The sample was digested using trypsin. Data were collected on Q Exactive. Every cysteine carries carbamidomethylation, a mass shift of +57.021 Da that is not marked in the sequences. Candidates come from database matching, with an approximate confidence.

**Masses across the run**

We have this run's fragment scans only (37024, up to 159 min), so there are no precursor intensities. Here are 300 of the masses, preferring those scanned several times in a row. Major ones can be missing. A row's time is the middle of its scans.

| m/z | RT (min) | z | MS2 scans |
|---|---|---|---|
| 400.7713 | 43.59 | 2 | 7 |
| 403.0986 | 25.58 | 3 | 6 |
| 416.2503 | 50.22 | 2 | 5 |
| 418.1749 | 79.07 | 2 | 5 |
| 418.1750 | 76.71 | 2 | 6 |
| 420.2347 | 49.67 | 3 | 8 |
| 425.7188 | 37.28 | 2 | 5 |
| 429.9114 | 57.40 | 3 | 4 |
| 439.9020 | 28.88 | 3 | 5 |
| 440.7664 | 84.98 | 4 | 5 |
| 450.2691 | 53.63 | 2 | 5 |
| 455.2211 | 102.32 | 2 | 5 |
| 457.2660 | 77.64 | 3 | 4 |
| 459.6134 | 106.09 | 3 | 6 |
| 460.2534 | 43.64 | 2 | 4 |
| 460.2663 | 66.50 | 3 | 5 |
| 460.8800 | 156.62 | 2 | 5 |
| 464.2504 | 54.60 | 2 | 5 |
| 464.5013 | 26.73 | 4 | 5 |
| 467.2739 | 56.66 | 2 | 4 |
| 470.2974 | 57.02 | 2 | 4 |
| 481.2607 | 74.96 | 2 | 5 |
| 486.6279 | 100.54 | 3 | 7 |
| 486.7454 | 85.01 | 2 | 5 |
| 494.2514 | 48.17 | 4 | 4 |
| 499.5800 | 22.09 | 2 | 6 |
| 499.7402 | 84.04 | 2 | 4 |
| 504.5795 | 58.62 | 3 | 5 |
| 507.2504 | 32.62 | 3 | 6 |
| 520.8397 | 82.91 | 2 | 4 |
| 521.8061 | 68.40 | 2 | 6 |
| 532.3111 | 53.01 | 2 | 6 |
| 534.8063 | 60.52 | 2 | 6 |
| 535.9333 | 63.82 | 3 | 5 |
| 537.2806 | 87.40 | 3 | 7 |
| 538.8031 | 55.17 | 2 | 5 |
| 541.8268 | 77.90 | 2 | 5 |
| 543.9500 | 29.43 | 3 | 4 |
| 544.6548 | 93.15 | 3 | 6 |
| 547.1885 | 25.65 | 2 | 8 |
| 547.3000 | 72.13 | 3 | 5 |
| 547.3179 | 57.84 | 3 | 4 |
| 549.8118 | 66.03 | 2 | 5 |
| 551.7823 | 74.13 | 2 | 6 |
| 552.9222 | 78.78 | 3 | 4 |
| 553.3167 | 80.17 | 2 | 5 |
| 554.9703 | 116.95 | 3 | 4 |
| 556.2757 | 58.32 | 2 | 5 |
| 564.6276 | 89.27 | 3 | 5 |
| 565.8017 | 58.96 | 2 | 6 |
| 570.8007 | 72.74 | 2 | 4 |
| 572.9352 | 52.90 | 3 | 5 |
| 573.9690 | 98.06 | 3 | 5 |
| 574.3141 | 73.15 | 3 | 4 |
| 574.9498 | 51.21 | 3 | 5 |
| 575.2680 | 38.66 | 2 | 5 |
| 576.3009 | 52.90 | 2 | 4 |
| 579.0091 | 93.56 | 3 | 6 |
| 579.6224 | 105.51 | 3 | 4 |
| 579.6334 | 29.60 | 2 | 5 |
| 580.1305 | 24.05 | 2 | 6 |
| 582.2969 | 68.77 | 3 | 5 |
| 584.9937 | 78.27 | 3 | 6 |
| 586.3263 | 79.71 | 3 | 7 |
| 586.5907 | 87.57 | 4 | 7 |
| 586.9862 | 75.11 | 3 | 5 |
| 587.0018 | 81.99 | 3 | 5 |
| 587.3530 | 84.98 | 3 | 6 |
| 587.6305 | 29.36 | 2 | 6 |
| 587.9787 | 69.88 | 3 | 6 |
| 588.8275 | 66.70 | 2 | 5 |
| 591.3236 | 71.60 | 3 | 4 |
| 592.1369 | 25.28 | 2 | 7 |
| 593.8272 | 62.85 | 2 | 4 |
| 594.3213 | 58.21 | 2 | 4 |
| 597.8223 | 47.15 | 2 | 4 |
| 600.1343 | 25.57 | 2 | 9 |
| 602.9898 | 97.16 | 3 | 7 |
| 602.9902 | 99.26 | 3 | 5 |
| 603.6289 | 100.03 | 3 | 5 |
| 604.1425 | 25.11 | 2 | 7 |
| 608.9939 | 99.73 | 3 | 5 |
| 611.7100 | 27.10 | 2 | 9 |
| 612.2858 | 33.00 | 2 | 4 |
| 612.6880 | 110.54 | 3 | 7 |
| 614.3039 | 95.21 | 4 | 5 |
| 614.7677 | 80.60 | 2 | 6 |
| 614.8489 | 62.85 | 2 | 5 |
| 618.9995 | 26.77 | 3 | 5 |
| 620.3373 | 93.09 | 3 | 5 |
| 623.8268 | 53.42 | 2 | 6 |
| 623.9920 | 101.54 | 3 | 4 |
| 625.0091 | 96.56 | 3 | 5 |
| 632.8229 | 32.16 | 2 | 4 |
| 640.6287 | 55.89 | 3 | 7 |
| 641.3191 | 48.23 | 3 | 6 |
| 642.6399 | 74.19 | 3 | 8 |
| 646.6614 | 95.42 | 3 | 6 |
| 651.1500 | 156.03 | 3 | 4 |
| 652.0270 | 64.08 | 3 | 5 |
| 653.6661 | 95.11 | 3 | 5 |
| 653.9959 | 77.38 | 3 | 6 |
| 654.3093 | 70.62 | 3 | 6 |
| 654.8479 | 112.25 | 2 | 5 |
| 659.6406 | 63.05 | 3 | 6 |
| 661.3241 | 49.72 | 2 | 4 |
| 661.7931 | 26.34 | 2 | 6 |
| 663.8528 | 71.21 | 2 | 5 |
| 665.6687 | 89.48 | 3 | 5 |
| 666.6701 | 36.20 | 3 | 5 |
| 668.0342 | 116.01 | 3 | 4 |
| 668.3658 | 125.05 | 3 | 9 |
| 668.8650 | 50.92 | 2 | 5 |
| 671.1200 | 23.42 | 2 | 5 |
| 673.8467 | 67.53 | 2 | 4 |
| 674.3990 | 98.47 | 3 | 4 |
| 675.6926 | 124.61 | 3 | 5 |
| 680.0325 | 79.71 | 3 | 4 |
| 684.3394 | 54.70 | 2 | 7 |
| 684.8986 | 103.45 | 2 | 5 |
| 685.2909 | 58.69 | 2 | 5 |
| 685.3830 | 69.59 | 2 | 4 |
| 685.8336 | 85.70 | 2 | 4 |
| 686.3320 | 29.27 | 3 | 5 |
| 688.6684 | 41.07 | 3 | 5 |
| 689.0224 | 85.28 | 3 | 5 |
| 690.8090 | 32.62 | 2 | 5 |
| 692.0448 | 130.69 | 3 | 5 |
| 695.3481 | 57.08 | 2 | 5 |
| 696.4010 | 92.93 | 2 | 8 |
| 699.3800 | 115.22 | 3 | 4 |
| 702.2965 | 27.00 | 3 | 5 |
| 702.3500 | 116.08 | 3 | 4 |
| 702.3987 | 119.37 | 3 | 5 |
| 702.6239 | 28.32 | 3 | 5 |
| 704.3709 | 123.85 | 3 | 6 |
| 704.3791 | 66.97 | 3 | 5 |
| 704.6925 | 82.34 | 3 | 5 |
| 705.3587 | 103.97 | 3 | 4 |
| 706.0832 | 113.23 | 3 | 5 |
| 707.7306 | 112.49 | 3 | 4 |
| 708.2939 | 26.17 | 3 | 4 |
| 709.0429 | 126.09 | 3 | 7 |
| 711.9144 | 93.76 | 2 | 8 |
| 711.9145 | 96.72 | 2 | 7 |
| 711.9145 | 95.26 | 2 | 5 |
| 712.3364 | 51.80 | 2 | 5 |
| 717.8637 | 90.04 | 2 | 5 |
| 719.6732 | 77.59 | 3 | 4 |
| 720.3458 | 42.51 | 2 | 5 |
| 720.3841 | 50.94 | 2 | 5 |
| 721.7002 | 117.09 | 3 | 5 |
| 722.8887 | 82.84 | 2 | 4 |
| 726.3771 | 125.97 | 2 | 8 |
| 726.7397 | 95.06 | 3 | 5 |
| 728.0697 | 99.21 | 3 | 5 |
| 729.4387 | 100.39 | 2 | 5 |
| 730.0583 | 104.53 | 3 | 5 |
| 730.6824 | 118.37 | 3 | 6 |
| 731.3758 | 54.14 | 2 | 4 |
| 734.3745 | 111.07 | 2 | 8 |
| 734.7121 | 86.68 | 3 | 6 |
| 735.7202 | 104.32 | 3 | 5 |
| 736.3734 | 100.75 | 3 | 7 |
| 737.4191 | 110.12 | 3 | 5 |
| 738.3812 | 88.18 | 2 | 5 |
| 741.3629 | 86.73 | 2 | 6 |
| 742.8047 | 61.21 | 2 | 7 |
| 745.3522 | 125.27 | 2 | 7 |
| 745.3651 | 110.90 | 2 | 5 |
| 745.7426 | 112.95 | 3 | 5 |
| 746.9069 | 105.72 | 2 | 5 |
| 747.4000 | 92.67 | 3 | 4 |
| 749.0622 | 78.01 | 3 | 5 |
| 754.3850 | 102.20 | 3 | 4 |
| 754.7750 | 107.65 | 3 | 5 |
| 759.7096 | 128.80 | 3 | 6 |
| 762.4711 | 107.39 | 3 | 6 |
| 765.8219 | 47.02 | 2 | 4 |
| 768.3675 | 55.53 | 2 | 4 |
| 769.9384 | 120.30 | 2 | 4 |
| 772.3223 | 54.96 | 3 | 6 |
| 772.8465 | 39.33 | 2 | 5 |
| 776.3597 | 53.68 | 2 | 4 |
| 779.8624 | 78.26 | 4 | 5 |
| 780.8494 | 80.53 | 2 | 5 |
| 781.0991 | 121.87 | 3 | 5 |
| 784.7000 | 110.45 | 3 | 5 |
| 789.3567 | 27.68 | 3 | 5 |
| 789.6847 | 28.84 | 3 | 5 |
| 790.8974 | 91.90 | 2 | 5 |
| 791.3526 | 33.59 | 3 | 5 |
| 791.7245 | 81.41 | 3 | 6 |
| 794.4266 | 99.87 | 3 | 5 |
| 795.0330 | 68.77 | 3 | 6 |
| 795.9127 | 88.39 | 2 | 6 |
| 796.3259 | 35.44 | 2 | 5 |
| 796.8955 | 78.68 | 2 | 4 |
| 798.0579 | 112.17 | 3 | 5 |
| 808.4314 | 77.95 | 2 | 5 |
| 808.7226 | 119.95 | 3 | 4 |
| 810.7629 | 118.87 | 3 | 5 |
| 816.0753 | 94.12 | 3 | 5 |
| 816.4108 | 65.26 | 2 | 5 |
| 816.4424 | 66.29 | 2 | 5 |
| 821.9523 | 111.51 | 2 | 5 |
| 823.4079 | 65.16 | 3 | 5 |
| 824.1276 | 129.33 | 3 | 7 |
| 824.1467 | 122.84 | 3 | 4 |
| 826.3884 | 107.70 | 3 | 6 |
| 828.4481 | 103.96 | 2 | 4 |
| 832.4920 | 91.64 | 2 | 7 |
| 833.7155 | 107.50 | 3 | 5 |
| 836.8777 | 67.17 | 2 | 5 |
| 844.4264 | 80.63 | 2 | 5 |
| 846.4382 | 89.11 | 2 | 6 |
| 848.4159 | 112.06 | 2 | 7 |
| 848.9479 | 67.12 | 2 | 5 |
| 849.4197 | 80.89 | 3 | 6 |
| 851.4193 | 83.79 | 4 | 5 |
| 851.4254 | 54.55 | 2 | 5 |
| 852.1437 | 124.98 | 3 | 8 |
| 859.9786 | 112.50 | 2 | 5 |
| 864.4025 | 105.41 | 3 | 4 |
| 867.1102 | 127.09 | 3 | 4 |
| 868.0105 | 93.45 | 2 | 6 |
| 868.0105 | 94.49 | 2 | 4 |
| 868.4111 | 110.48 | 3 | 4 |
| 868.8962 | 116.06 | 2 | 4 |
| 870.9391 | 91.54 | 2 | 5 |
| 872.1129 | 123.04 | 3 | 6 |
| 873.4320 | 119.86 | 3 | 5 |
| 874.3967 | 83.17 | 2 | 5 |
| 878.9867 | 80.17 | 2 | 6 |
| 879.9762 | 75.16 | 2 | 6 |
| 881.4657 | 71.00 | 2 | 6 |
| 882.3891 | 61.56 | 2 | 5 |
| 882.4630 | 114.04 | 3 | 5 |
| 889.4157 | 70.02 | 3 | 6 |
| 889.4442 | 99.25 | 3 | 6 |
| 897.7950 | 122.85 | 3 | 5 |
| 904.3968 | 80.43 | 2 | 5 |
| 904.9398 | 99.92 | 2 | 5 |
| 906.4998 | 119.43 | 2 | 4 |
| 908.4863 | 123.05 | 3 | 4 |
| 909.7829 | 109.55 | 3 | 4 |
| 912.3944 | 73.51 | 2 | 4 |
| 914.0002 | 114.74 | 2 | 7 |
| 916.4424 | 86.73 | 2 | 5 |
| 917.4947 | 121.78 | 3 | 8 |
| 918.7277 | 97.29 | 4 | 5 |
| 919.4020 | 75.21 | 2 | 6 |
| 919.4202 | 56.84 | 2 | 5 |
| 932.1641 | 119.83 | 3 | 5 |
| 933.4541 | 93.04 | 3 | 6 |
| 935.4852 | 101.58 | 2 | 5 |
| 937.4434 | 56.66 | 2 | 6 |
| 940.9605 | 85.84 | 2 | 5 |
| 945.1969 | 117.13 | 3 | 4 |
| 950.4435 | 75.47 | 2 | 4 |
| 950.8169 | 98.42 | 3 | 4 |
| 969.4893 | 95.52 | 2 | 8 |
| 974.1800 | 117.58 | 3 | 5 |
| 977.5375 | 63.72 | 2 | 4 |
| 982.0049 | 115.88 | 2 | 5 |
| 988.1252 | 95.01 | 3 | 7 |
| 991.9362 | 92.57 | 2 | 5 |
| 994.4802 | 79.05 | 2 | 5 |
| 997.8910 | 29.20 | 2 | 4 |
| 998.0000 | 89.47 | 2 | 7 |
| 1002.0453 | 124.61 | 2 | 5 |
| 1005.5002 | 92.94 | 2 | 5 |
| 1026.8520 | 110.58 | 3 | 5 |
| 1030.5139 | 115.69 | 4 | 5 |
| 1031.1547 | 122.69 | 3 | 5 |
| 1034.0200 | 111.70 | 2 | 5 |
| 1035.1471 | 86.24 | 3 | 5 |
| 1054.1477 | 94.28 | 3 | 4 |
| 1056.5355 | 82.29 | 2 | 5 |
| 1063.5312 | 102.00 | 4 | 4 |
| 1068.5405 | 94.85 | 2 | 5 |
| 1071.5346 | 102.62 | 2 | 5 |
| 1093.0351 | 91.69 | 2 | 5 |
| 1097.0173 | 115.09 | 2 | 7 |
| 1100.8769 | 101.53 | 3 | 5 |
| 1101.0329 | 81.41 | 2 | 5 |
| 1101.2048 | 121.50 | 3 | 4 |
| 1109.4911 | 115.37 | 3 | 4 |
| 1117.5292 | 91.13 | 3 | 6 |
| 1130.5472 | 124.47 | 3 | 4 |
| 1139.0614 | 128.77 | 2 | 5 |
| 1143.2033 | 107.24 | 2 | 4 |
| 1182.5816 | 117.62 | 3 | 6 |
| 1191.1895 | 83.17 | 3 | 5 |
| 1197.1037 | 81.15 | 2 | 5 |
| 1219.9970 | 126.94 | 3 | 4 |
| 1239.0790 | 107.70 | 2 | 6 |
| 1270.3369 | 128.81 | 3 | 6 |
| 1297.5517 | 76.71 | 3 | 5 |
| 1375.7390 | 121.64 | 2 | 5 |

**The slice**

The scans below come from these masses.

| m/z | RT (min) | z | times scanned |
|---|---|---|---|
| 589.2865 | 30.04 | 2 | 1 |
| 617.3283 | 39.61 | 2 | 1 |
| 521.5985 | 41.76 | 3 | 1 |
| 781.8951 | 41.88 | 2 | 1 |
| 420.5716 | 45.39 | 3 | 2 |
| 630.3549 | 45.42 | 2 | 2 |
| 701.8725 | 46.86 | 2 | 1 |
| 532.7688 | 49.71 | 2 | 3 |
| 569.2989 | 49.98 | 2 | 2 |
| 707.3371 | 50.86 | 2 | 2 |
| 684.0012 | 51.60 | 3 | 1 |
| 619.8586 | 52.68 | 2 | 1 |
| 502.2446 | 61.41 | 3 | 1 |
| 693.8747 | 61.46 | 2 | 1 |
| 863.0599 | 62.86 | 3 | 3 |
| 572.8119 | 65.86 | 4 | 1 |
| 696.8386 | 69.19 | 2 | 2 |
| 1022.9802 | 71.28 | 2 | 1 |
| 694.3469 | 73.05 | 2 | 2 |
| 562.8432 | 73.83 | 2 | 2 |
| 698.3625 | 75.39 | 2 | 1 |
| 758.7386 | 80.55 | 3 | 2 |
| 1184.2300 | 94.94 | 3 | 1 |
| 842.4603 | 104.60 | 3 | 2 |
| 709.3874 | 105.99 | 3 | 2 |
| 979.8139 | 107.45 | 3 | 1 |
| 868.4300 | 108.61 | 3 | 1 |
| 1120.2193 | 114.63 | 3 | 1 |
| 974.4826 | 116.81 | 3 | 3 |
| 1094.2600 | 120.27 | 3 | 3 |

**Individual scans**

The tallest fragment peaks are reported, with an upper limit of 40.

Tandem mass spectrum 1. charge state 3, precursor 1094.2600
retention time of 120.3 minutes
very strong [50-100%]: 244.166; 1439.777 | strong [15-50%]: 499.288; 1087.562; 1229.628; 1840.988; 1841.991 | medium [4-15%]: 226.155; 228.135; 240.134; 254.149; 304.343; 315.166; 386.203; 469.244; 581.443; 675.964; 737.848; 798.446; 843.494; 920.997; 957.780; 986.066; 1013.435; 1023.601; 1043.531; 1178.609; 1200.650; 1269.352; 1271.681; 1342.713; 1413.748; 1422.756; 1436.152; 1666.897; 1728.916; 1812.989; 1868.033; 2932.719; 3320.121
ID: LREGTQLMNSVLASLNLPAAIEDLSGQTIPK via the M+1 peak
Confidence: fairly high, 90%
Ions assigned: y14 (1439.777), y2 (244.166), y10 (1087.562), b17 13C (1841.991), b11 (1229.628), b17 (1840.988), internal ASLN (386.203), b12 (1342.713), internal PAA (240.134), b13 (1413.748), y2-H2O (226.155), y8 (843.494), y12 (1271.681), y16 (1666.897), internal SLN (315.166), b7 (798.446), y14-NH3 (1422.756), b17^2 (920.997), b9 (1043.531), internal LN (228.135), a17 (1812.989), y11 (1200.650)

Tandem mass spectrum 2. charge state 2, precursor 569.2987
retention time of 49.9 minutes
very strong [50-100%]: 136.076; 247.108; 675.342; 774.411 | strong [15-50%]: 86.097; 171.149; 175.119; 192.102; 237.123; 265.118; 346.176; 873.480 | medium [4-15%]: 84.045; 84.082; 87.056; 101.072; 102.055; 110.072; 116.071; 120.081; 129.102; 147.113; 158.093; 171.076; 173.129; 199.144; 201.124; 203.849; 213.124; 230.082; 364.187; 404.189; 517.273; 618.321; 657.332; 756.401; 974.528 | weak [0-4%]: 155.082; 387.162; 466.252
ID: YTVVGTLNDR
Confidence: high, 99%
Ions assigned: y6 (675.342), Imm-Y (136.076), b2-H2O (247.108), y7 (774.411), a2 (237.123), y1 (175.119), b3-H2O (346.176), y8 (873.480), Imm-L/I (86.097), b2 (265.118), internal VV-CO (171.149), internal TV-CO (173.129), internal TV (201.124), y5 (618.321), y4 (517.273), y9 (974.528), internal VV (199.144), y7-H2O (756.401), y6-H2O (657.332), b3 (364.187), y3 (404.189), y1-NH3 (158.093), Imm-N (87.056), y3-NH3 (387.162)

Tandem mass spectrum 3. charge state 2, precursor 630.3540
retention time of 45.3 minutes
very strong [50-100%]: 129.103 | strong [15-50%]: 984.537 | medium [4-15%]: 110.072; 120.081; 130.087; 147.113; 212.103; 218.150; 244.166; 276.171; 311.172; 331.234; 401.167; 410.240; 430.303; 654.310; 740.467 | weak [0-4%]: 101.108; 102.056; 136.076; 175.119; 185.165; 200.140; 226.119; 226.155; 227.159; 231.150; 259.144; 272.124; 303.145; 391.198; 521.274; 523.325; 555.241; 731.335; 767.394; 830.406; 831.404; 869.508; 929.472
ID: FKDEPNVVIAK
Confidence: high, 99%
Ions assigned: y1-H2O (129.103), y9 (984.537), Imm-F (120.081), y1 (147.113), y7 (740.467), y2 (218.150), b2 (276.171), internal PNV (311.172), y1-NH3 (130.087), y3 (331.234), internal PNVV (410.240), y4 (430.303), b3 (391.198), b8 (929.472), y8 (869.508), y2-H2O (200.140), b2-NH3 (259.144), internal PNVVI (523.325), Imm-E (102.056), b6 (731.335), b7 (830.406), Imm-K (101.108)

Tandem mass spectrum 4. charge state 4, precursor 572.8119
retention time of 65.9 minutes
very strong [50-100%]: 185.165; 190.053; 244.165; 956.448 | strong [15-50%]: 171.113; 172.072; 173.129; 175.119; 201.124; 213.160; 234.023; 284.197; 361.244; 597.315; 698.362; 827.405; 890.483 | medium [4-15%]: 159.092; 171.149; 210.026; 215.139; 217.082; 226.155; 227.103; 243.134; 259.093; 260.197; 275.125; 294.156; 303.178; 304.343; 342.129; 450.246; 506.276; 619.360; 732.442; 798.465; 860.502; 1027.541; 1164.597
ID: LVAVNGDSIVGVHHSDIVDTIK
Confidence: fairly high, 90%
Ions assigned: a2 (185.165), b2 (213.160), b3 (284.197), y3 (361.244), y8 (890.483), y9 (1027.541), y10 (1164.597), internal GVH (294.156), y2 (260.197)

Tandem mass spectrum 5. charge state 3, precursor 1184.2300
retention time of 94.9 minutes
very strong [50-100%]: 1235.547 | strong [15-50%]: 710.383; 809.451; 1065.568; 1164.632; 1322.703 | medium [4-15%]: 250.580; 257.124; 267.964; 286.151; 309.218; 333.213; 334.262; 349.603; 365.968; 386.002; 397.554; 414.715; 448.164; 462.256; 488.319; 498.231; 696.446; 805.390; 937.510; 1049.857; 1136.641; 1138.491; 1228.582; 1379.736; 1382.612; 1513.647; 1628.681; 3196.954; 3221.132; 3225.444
ID: REPDLVVQQVSAGGLESGVDMFPDMSDDLESVK via the M+1 peak
Confidence: high, 99%
Ions assigned: y11 (1235.547), b7 (809.451), b10 (1164.632), b6 (710.383), b9 (1065.568), b12 (1322.703), y14 (1628.681), y12 (1382.612), b4 (498.231), b8 (937.510), b13 (1379.736), y3 (333.213), y13 (1513.647), a10 (1136.641), y10 (1138.491), internal QQ (257.124), y7 (805.390), y4 (462.256), b2 (286.151)

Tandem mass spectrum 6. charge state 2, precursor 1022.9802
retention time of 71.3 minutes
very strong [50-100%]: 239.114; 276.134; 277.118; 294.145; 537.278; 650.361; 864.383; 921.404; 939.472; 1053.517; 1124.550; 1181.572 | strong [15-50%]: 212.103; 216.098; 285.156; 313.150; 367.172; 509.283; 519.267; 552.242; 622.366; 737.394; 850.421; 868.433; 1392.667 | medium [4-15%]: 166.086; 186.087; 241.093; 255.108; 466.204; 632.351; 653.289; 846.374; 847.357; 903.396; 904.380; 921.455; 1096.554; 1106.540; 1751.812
ID: none found

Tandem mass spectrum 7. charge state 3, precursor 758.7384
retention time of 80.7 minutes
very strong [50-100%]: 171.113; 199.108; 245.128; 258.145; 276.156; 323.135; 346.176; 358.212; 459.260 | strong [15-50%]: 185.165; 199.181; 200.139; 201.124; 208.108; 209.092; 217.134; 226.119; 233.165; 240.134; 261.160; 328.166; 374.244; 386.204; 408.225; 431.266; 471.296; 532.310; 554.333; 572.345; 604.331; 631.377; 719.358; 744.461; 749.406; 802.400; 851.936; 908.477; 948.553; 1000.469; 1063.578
ID: TPFLLVGTQVDLRDDAGTVEK
Confidence: fairly high, 90%
Ions assigned: b3 (346.176), a2 (171.113), internal PF (245.128), b4 (459.260), internal PFL (358.212), b2 (199.108), y2 (276.156), y2-H2O (258.145), internal PF-CO (217.134), internal FL (261.160), internal FL-CO (233.165), y6 (604.331), b5 (572.345), y17^2 (908.477), a4 (431.266), internal PFLL (471.296), b3-H2O (328.166), y15^2 (802.400), b5-H2O (554.333), y16^2 (851.936), internal FLL (374.244), internal TV (201.124), y7 (719.358), internal VGTQ (386.204)

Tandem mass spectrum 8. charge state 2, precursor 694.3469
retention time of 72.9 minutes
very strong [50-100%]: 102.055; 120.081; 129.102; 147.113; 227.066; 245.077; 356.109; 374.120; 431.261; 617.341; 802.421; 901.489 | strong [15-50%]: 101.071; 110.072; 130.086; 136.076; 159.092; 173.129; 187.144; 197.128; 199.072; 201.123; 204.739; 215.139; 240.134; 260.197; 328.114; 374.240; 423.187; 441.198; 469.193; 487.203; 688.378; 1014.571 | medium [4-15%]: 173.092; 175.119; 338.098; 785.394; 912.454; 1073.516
ID: EDEIVNAWGNLK
Confidence: high, 99%
Ions assigned: y8 (901.489), y7 (802.421), b3 (374.120), y4 (431.261), b2-H2O (227.066), a1 (102.055), y1-H2O (129.102), b2 (245.077), b3-H2O (356.109), y1 (147.113), y5 (617.341), y6 (688.378), Imm-W (159.092), y2 (260.197), y1-NH3 (130.086), b4-H2O (469.193), y9 (1014.571), b4 (487.203), y3 (374.240), y7-NH3 (785.394)

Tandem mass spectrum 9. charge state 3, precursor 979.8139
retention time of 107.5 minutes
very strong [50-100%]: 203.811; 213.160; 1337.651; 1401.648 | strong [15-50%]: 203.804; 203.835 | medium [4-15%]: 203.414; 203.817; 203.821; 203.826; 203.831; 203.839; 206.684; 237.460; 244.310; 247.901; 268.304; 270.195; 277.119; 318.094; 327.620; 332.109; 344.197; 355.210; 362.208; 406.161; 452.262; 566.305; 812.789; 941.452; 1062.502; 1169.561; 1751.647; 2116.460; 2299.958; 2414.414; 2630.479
ID: LVLSDEFEEFLTIPAYEM(+15.99)LDNPHAK
Confidence: fairly high, 90%
Ions assigned: y12 (1401.648), b2 (213.160), y12-CH4SO (1337.651), y5 (566.305), y3 (355.210), y4 (452.262), b9 (1062.502), internal FLT-H2O (344.197), y10-CH4SO (1169.561), y8 (941.452), internal EFE (406.161), internal SDE (332.109), internal FLT (362.208)

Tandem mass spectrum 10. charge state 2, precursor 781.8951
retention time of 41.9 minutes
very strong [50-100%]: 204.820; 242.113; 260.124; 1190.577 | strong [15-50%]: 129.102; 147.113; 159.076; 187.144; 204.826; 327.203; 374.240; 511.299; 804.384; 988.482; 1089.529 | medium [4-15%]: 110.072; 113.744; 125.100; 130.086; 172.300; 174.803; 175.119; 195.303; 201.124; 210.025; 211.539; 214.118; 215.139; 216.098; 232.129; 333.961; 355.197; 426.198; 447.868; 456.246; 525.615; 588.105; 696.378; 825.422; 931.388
ID: TGTITTYENAHNLK
Confidence: high, 99%
Ions assigned: b3 (260.124), y10 (1190.577), b3-H2O (242.113), y8 (988.482), y9 (1089.529), b2 (159.076), y1-H2O (129.102), y1 (147.113), internal TI-CO (187.144), y4 (511.299), y3 (374.240), b4-H2O (355.197), internal TI (215.139), a3 (232.129), b5-H2O (456.246), y7 (825.422), y6 (696.378), Imm-H (110.072), y1-NH3 (130.086)

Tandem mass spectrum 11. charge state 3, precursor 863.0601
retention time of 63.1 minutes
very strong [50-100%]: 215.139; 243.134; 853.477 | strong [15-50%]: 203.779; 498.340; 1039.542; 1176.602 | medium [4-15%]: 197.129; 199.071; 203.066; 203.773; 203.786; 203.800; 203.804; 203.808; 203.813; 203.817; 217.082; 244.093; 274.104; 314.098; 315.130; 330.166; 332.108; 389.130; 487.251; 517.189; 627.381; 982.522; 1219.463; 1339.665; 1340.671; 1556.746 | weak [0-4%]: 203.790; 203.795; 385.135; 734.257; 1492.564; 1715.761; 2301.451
ID: LESDADQLCSEYHGEPEEPIIR
Confidence: fairly high, 90%
Ions assigned: a2 (215.139), b2 (243.134), y7 (853.477), y9 (1039.542), y4 (498.340), y10 (1176.602), y5 (627.381), internal SDAD (389.130), internal DQ (244.093), b3 (330.166), internal ES-H2O (199.071), internal SD (203.066), internal ESD-H2O (314.098), internal ESD (332.108), y11 (1339.665), internal ES (217.082), y8 (982.522), internal ADQ (315.130), internal SDA (274.104), y14 (1715.761)

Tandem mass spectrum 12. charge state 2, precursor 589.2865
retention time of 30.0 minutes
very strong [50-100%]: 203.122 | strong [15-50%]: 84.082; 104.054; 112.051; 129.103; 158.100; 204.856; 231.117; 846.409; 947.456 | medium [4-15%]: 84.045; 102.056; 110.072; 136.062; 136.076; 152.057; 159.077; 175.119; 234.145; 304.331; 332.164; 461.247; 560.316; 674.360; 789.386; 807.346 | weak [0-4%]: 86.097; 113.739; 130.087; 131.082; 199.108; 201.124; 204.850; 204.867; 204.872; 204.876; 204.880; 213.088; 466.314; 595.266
ID: MVTGDNVNTAR
Confidence: high, 99%
Ions assigned: a2 (203.122), y9 (947.456), Imm-M (104.054), b2 (231.117), y8 (846.409), y6 (674.360), y4 (461.247), y1 (175.119), y5 (560.316), y7 (789.386), b3 (332.164), internal TG (159.077), internal VT (201.124), internal TG-CO (131.082)

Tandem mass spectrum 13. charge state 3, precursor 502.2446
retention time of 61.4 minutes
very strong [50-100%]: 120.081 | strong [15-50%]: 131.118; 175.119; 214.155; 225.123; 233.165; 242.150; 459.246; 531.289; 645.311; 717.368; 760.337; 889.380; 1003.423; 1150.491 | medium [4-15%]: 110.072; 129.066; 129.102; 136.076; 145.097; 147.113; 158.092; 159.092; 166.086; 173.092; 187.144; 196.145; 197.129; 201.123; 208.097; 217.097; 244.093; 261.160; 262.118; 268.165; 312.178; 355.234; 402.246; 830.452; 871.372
ID: IQIFNEDGEFHR
Confidence: high, 99%
Ions assigned: Imm-F (120.081), b2 (242.150), y1 (175.119), y5 (645.311), y8 (1003.423), internal IF-CO (233.165), y6 (760.337), y3 (459.246), y7 (889.380), b2-NH3 (225.123), y9 (1150.491), a2 (214.155), y2 (312.178), internal FN (262.118), Imm-H (110.072), internal IF (261.160), internal NE (244.093), b3 (355.234), y7-H2O (871.372), y1-NH3 (158.092)

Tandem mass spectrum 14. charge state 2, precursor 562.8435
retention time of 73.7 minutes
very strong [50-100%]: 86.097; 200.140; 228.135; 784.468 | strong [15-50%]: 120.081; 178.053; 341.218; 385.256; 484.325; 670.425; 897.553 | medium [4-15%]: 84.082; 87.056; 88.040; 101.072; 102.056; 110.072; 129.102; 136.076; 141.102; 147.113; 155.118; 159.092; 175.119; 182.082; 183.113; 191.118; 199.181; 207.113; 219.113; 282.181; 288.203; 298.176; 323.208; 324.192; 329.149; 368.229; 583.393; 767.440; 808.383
ID: NLINSVVPLR
Confidence: high, 99%
Ions assigned: a2 (200.140), Imm-L/I (86.097), y7 (784.468), b2 (228.135), y8 (897.553), y3 (385.256), b3 (341.218), y6 (670.425), y4 (484.325), y1 (175.119), y3-NH3 (368.229), y5 (583.393), y2 (288.203), y7-NH3 (767.440), a1 (87.056), b3-NH3 (324.192), b3-H2O (323.208)

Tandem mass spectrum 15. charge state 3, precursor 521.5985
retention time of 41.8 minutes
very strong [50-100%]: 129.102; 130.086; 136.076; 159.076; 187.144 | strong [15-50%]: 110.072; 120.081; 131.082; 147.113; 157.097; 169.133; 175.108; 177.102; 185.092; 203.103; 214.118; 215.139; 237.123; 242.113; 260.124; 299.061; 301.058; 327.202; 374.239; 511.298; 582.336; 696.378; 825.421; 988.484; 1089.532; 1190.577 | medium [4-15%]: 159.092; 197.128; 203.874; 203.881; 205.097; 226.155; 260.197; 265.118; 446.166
Same neutral mass as scan 10, at another charge and at about the same time. Recurring here: scan 10's y1, y3, y4, y6, y7, y8, y9 and y10.
ID: TGTITTYENAHNLK
Confidence: high, 99%
Ions assigned: Imm-Y (136.076), y1-H2O (129.102), internal TI-CO (187.144), b2 (159.076), y1-NH3 (130.086), y1 (147.113), Imm-H (110.072), a2 (131.082), y8 (988.484), b3 (260.124), y7 (825.421), internal TT-CO (175.108), internal TY-CO (237.123), y4 (511.298), b3-H2O (242.113), y6 (696.378), internal TI (215.139), internal TT-H2O (185.092), internal TT (203.103), y3 (374.239), y10 (1190.577), y9 (1089.532), y5 (582.336), internal TI-H2O (197.128), internal TY (265.118), y2 (260.197)

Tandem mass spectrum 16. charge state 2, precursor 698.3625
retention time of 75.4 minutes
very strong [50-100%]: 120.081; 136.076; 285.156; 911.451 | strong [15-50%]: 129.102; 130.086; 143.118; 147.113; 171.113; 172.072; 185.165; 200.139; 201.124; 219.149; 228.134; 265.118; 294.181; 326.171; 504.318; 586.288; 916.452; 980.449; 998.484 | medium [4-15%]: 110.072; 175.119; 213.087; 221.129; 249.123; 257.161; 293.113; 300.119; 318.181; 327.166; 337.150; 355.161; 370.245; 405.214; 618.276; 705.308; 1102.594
ID: IGNLSPDLYEFK
Confidence: high, 99%
Ions assigned: Imm-F (120.081), b3 (285.156), y7 (911.451), Imm-Y (136.076), y8 (998.484), b2 (171.113), y1 (147.113), a2 (143.118), internal NL-CO (200.139), y1-H2O (129.102), y1-NH3 (130.086), y2 (294.181), internal GN (172.072), internal YE-CO (265.118), internal LS (201.124), internal PDL (326.171), y4 (586.288), internal NL (228.134), internal PDLYE (618.276), internal YE (293.113), internal SPD (300.119), a3 (257.161), y3-H2O (405.214), internal PD (213.087)

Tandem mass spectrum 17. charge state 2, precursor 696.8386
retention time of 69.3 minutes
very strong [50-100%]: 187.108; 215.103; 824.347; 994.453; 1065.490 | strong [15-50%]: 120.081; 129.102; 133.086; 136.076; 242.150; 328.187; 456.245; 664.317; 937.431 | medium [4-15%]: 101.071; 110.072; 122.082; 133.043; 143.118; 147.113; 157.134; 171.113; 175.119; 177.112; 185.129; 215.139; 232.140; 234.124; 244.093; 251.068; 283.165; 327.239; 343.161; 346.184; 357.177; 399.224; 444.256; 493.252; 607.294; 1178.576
ID: DVLAGICGNFNGR
Confidence: high, 99%
Ions assigned: b2 (215.103), y7 (824.347), y9 (994.453), a2 (187.108), y10 (1065.490), b3 (328.187), y6 (664.317), Imm-F (120.081), y8 (937.431), internal LAG (242.150), b5 (456.245), internal GI-CO (143.118), internal LA (185.129), Imm-C(cam) (133.043), y1 (175.119), internal LA-CO (157.134), y2 (232.140), y11 (1178.576), internal GI (171.113), y3 (346.184), y4 (493.252), b4 (399.224), y5 (607.294)

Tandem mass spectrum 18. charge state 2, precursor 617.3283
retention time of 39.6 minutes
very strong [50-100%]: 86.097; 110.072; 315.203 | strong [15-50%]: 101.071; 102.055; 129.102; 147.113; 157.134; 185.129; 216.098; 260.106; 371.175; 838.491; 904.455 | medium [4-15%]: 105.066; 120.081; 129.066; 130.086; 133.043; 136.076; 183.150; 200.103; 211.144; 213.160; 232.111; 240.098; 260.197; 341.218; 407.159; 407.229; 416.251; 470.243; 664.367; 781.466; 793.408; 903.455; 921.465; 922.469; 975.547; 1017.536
ID: LAQQETFTPAK
Confidence: high, 99%
Ions assigned: Imm-L/I (86.097), y3 (315.203), Imm-Q (101.071), a2 (157.134), y1-H2O (129.102), y1 (147.113), b2 (185.129), Imm-E (102.055), y4 (416.251), Imm-F (120.081), y1-NH3 (130.086), y6 (664.367), y7 (793.408), internal AQ (200.103), y8 13C (922.469), y8 (921.465), y8-H2O (903.455)

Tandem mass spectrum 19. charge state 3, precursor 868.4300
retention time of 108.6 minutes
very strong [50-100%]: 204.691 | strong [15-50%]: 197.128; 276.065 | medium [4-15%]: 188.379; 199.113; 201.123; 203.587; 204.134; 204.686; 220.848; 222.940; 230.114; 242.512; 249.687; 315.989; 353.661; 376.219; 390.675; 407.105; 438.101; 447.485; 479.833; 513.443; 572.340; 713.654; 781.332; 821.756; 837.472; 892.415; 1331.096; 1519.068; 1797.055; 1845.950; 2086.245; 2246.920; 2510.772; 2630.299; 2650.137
ID: CDMSLTDLLGELQRDPWPVATGK via the M+1 peak
Confidence: low, 60%
Ions assigned: b2 (276.065), internal ATG (230.114), y6 (572.340), y4 (376.219), b3 (407.105), y2 (204.134)

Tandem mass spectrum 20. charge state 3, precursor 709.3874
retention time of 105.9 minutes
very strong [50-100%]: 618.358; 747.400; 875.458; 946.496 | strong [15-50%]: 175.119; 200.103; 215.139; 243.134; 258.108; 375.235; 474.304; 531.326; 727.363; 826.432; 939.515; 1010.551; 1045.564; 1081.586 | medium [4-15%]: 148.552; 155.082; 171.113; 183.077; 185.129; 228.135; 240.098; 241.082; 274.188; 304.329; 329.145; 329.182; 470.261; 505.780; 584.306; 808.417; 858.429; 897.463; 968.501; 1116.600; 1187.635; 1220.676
ID: LEGGLGEAVLAAVAQESGVTVR
Confidence: high, 99%
Ions assigned: y9 (946.496), y6 (618.358), y8 (875.458), y7 (747.400), y1 (175.119), internal AQ (200.103), y5 (531.326), a2 (215.139), b9 (826.432), y10 (1045.564), y3 (375.235), b2 (243.134), internal QE (258.108), b10 (939.515), b8 (727.363), b11 (1010.551), b12 (1081.586), y4 (474.304), b5 (470.261), y12 (1187.635), internal GL (171.113), y8-NH3 (858.429), y2 (274.188), b9-H2O (808.417), internal AQE (329.145), internal LA (185.129), y11 (1116.600), internal GGL (228.135), internal QE-H2O (240.098)

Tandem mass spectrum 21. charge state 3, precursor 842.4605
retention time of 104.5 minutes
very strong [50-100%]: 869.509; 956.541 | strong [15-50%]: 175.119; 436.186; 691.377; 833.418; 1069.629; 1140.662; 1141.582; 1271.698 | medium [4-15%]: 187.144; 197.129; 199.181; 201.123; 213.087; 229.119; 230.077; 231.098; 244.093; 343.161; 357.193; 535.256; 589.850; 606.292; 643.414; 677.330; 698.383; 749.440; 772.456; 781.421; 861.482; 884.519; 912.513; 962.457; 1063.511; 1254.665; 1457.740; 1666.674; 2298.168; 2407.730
ID: LLREGETINDLMALSPEEILLR
Confidence: high, 99%
Ions assigned: y7 (869.509), y8 (956.541), b10 (1141.582), y10 (1140.662), y9 (1069.629), y11 (1271.698), y1 (175.119), internal IND (343.161), b11 (1254.665), b8 (912.513), internal ET (231.098), internal DL (229.119), internal ND (230.077), b6 (698.383), y5 (643.414), b7-H2O (781.421), internal LS (201.123), a2 (199.181), a8 (884.519), y6 (772.456), internal ET-H2O (213.087)

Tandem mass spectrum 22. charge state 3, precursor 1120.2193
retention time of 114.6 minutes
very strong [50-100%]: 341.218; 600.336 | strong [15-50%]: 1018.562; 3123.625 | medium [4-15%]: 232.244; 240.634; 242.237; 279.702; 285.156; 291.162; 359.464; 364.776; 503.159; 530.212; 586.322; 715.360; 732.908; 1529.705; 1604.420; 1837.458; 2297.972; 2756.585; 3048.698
ID: LLNLGAYQSWLQDN(+0.98)LVQAEYWHDPLNEK
Confidence: low, 40%
Other possibilities: LLNLGAYQ(+0.98)SWLQDNLVQAEYWHDPLNEK, very low, 10%; LLNLGAYQSWLQ(+0.98)DNLVQAEYWHDPLNEK, very low, 10%
Ions assigned (first sequence): y5 (600.336), b3 (341.218), y12 (1529.705), internal NLG (285.156), y6 (715.360)

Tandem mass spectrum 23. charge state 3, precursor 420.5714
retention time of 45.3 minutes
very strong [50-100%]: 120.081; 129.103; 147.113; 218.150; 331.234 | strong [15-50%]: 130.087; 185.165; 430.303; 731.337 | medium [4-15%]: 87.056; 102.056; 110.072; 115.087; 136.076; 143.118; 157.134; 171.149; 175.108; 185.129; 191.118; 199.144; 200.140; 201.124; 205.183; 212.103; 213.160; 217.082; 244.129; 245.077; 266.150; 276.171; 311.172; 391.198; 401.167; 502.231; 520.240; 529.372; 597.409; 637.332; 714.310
Same neutral mass as scan 3, at another charge and at about the same time. Recurring here: that scan's b2, b3, b6, y1, y2, y3 and y4.
ID: FKDEPNVVIAK
Confidence: high, 99%
Ions assigned: Imm-F (120.081), y1-H2O (129.103), y2 (218.150), y1 (147.113), y3 (331.234), y1-NH3 (130.087), y4 (430.303), internal VI-CO (185.165), b6 (731.337), y2-H2O (200.140), b4 (520.240), internal PN (212.103), internal VI (213.160), Imm-E (102.056), y5 (529.372), internal VV (199.144), Imm-N (87.056), b2 (276.171), internal VV-CO (171.149), internal IA-CO (157.134), internal IA (185.129), internal KD (244.129), y2-NH3 (201.124), b4-H2O (502.231), b3 (391.198), b6-NH3 (714.310), internal DE-CO (217.082), internal PNV (311.172), internal DE (245.077)

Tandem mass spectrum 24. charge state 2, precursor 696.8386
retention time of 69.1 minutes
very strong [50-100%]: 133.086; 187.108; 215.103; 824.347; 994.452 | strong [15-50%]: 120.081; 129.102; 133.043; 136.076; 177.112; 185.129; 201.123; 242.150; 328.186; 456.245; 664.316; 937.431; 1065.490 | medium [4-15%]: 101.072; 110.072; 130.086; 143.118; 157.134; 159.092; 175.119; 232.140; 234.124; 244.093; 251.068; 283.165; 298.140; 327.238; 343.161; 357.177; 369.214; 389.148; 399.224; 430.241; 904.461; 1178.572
Same precursor as scan 17 and at about the same time. Shared peaks include that scan's y1, y2, y6, y7, y8, y9, y10 and y11.
ID: DVLAGICGNFNGR
Confidence: high, 99%
Ions assigned: b2 (215.103), y7 (824.347), y9 (994.452), a2 (187.108), b3 (328.186), y10 (1065.490), y6 (664.316), Imm-F (120.081), Imm-C(cam) (133.043), internal LAG (242.150), y8 (937.431), b5 (456.245), internal LA (185.129), y1 (175.119), y11 (1178.572), internal LA-CO (157.134), y2 (232.140), b4 (399.224)

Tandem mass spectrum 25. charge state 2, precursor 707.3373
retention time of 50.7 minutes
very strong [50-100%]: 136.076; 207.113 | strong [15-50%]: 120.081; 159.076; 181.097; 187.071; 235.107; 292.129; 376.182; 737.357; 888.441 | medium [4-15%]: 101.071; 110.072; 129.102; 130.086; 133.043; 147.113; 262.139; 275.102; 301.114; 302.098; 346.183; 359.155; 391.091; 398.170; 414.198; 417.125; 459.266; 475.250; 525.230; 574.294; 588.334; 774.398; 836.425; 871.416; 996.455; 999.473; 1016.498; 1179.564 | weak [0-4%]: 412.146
ID: SFYQNGELVNDK
Confidence: high, 99%
Ions assigned: Imm-Y (136.076), a2 (207.113), y3 (376.182), b2 (235.107), y8 (888.441), internal GE (187.071), Imm-F (120.081), internal GE-CO (159.076), internal YQ (292.129), y7 (774.398), y1 (147.113), y4 (475.250), y5 (588.334), y9-NH3 (999.473), y2 (262.139), y10 (1179.564), y1-H2O (129.102), Imm-Q (101.071), y3-NH3 (359.155), y9 (1016.498), internal NGE (301.114), y1-NH3 (130.086), y8-NH3 (871.416), internal NGEL (414.198), b3 (398.170)

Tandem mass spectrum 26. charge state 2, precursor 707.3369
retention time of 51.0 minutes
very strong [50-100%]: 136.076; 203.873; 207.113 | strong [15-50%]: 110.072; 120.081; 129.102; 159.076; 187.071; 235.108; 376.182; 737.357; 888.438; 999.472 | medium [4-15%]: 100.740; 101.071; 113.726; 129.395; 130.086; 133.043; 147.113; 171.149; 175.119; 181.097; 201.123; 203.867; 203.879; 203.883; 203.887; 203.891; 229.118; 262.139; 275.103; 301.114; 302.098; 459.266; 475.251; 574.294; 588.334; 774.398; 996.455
Same precursor as scan 25 and at about the same time. Shared peaks include that scan's b2, y1, y2, y3, y4, y5, y7 and y8.
ID: SFYQNGELVNDK
Confidence: high, 99%
Ions assigned: Imm-Y (136.076), a2 (207.113), y1-H2O (129.102), b2 (235.108), y3 (376.182), Imm-F (120.081), internal GE-CO (159.076), y8 (888.438), y9-NH3 (999.472), internal GE (187.071), y1 (147.113), y1-NH3 (130.086), Imm-Q (101.071), y4 (475.251), y2 (262.139), y7 (774.398), internal NGE (301.114), y5 (588.334)

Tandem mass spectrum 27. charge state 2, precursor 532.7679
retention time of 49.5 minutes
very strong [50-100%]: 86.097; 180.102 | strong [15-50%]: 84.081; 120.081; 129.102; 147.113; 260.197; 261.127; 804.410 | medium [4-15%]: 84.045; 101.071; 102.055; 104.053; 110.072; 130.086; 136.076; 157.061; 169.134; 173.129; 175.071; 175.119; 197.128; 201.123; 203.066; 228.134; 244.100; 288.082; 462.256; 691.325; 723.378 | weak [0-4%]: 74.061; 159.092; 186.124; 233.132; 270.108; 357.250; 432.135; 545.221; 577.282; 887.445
ID: LM(+15.99)LNDSDLK
Confidence: high, 99%
Ions assigned: Imm-L/I (86.097), y2 (260.197), y1 (147.113), y1-H2O (129.102), y7 (804.410), b2 (261.127), Imm-K-NH3 (84.081), b2-CH4SO (197.128), y1-NH3 (130.086), Imm-M (104.053), y6 (691.325), y4 (462.256), internal LN (228.134), internal DS-CO (175.071), internal DS (203.066), y8-CH4SO (887.445), y5 (577.282), internal NDSD (432.135), a2 (233.132)

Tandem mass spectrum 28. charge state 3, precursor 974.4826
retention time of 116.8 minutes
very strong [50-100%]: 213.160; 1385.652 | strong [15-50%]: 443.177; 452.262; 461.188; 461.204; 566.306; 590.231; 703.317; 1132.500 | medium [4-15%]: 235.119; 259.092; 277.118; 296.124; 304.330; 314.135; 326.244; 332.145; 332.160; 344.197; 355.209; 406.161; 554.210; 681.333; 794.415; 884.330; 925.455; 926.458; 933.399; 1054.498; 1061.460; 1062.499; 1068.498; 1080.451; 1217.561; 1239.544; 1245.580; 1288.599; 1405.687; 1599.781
Against scan 9, the neutral mass is about 15.99 Da lighter. Shared peaks include scan 9's b2, b9, y3, y4 and y5. Moved by the same mass: scan 9's y8 to 925.455, y12 to 1385.652.
ID: LVLSDEFEEFLTIPAYEMLDNPHAK
Confidence: high, 99%
Ions assigned: y12 (1385.652), b2 (213.160), y4 (452.262), y5 (566.306), internal PAYE (461.204), y6 (681.333), internal EFE (406.161), y10 (1217.561), y7 (794.415), y8 13C (926.458), y9 (1054.498), y8 (925.455), y11 (1288.599), internal EF (277.118), y3 (355.209), b9 (1062.499), y14 (1599.781), y6-H2O^2 (332.160), b12-H2O (1405.687), internal PH (235.119), b3 (326.244), internal EE (259.092)

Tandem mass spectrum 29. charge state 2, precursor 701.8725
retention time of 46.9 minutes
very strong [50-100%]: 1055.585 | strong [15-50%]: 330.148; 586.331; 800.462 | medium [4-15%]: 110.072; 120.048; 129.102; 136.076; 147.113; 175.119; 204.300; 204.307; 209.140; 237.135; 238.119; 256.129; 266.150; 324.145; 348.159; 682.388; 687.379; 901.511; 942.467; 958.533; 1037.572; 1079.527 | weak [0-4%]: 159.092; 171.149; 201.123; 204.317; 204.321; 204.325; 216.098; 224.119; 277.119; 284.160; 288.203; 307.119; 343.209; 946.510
ID: LSM(+15.99)PGTITPQSVR
Confidence: high, 99%
Ions assigned: y10 (1055.585), y5 (586.331), b3-H2O (330.148), y7 (800.462), y6 (687.379), y1 (175.119), y9 (958.533), internal PGT (256.129), y8 (901.511), y10-H2O (1037.572), internal PGT-H2O (238.119), b3 (348.159), b3-CH4SO (284.160), y3-H2O (343.209), b2 (201.123), internal QS (216.098)

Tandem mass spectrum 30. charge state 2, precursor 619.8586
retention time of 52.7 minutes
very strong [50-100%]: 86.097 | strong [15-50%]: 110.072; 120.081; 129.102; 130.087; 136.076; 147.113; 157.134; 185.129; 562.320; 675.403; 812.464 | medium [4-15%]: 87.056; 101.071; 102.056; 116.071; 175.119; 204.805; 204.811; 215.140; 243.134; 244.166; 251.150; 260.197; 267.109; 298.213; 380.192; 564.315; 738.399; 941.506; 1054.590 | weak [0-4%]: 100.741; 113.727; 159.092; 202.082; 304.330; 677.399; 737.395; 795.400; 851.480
ID: AIIEHLSSQLK
Confidence: high, 99%
Ions assigned: Imm-L/I (86.097), a2 (157.134), b2 (185.129), y1-H2O (129.102), Imm-H (110.072), y1 (147.113), y5 (562.320), y1-NH3 (130.087), y7 (812.464), y6 (675.403), y8 (941.506), Imm-Q (101.071), Imm-E (102.056), internal IE (243.134), internal IEH (380.192), internal HL (251.150), internal IE-CO (215.140), y2 (260.197), b5 (564.315), internal EH (267.109), y9 (1054.590), b3 (298.213), b6 (677.399)

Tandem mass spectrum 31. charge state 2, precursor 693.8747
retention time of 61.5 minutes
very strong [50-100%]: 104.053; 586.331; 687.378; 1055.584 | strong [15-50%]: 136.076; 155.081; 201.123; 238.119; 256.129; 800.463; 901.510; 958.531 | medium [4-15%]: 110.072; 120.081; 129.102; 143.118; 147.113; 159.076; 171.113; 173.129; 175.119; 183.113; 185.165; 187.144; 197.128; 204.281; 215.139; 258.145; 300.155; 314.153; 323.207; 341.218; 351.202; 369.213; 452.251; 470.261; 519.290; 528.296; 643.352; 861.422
Relative to scan 29, this peptide measures about 16.00 Da lighter. Shared peaks include scan 29's b2, y1, y5, y6, y7, y8, y9 and y10.
ID: LSMPGTITPQSVR
Confidence: high, 99%
Ions assigned: Imm-M (104.053), y10 (1055.584), y5 (586.331), y6 (687.378), y9 (958.531), y7 (800.463), internal PGT (256.129), b2 (201.123), internal PG (155.081), internal PGT-H2O (238.119), y8 (901.510), a2 (173.129), y1 (175.119), b3-H2O (314.153), internal TI (215.139), y10^2 (528.296), b2-H2O (183.113), y10-H2O^2 (519.290), internal TI-CO (187.144), internal PGTI (369.213), internal GT (159.076), internal PGTIT (470.261), internal TI-H2O (197.128)

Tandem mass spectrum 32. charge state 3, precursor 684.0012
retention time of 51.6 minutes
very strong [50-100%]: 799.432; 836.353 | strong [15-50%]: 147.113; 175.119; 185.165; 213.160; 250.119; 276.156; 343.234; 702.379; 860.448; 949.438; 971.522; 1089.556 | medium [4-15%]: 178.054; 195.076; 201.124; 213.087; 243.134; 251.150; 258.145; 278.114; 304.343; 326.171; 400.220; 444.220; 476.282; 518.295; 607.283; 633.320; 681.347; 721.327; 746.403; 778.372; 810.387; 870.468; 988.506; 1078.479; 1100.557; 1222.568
ID: RESAYNDLETAPPEVTTR via the M+1 peak
Confidence: high, 99%
Ions assigned: y7 (799.432), b7 (836.353), internal YN-CO (250.119), y6 (702.379), b8 (949.438), y1 (175.119), y9 (971.522), b9 (1078.479), internal YN (278.114), b4 (444.220), b5 (607.283), y4 (476.282), b6 (721.327), internal VT (201.124), y10 (1100.557), y7^2 (400.220), internal LE (243.134), internal PEV (326.171), y8 (870.468)

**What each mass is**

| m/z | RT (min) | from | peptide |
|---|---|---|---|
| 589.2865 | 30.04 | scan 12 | MVTGDNVNTAR |
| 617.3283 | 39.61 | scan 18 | LAQQETFTPAK |
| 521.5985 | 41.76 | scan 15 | TGTITTYENAHNLK |
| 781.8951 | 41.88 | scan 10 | TGTITTYENAHNLK |
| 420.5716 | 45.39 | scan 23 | FKDEPNVVIAK |
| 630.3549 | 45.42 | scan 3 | FKDEPNVVIAK |
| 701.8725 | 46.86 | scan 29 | LSM(+15.99)PGTITPQSVR |
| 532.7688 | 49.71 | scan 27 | LM(+15.99)LNDSDLK |
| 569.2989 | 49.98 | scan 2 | YTVVGTLNDR |
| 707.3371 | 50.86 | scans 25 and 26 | SFYQNGELVNDK |
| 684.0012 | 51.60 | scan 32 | RESAYNDLETAPPEVTTR via the M+1 peak |
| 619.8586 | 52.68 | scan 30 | AIIEHLSSQLK |
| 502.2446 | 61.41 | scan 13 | IQIFNEDGEFHR |
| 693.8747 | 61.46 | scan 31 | LSMPGTITPQSVR |
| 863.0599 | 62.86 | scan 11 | LESDADQLCSEYHGEPEEPIIR |
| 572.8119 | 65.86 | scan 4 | LVAVNGDSIVGVHHSDIVDTIK |
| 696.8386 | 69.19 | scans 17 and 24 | DVLAGICGNFNGR |
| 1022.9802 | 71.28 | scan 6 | unassigned |
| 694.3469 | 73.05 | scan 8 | EDEIVNAWGNLK |
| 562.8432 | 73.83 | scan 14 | NLINSVVPLR |
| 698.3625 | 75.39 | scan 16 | IGNLSPDLYEFK |
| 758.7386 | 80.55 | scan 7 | TPFLLVGTQVDLRDDAGTVEK |
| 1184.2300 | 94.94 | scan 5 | REPDLVVQQVSAGGLESGVDMFPDMSDDLESVK via the M+1 peak |
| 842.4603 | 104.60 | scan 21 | LLREGETINDLMALSPEEILLR |
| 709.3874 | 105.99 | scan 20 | LEGGLGEAVLAAVAQESGVTVR |
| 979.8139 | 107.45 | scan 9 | LVLSDEFEEFLTIPAYEM(+15.99)LDNPHAK |
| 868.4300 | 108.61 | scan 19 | CDMSLTDLLGELQRDPWPVATGK via the M+1 peak (uncertain) |
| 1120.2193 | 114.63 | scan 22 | LLNLGAYQSWLQDN(+0.98)LVQAEYWHDPLNEK (only a guess) |
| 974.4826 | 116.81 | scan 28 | LVLSDEFEEFLTIPAYEMLDNPHAK |
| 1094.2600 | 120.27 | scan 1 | LREGTQLMNSVLASLNLPAAIEDLSGQTIPK via the M+1 peak |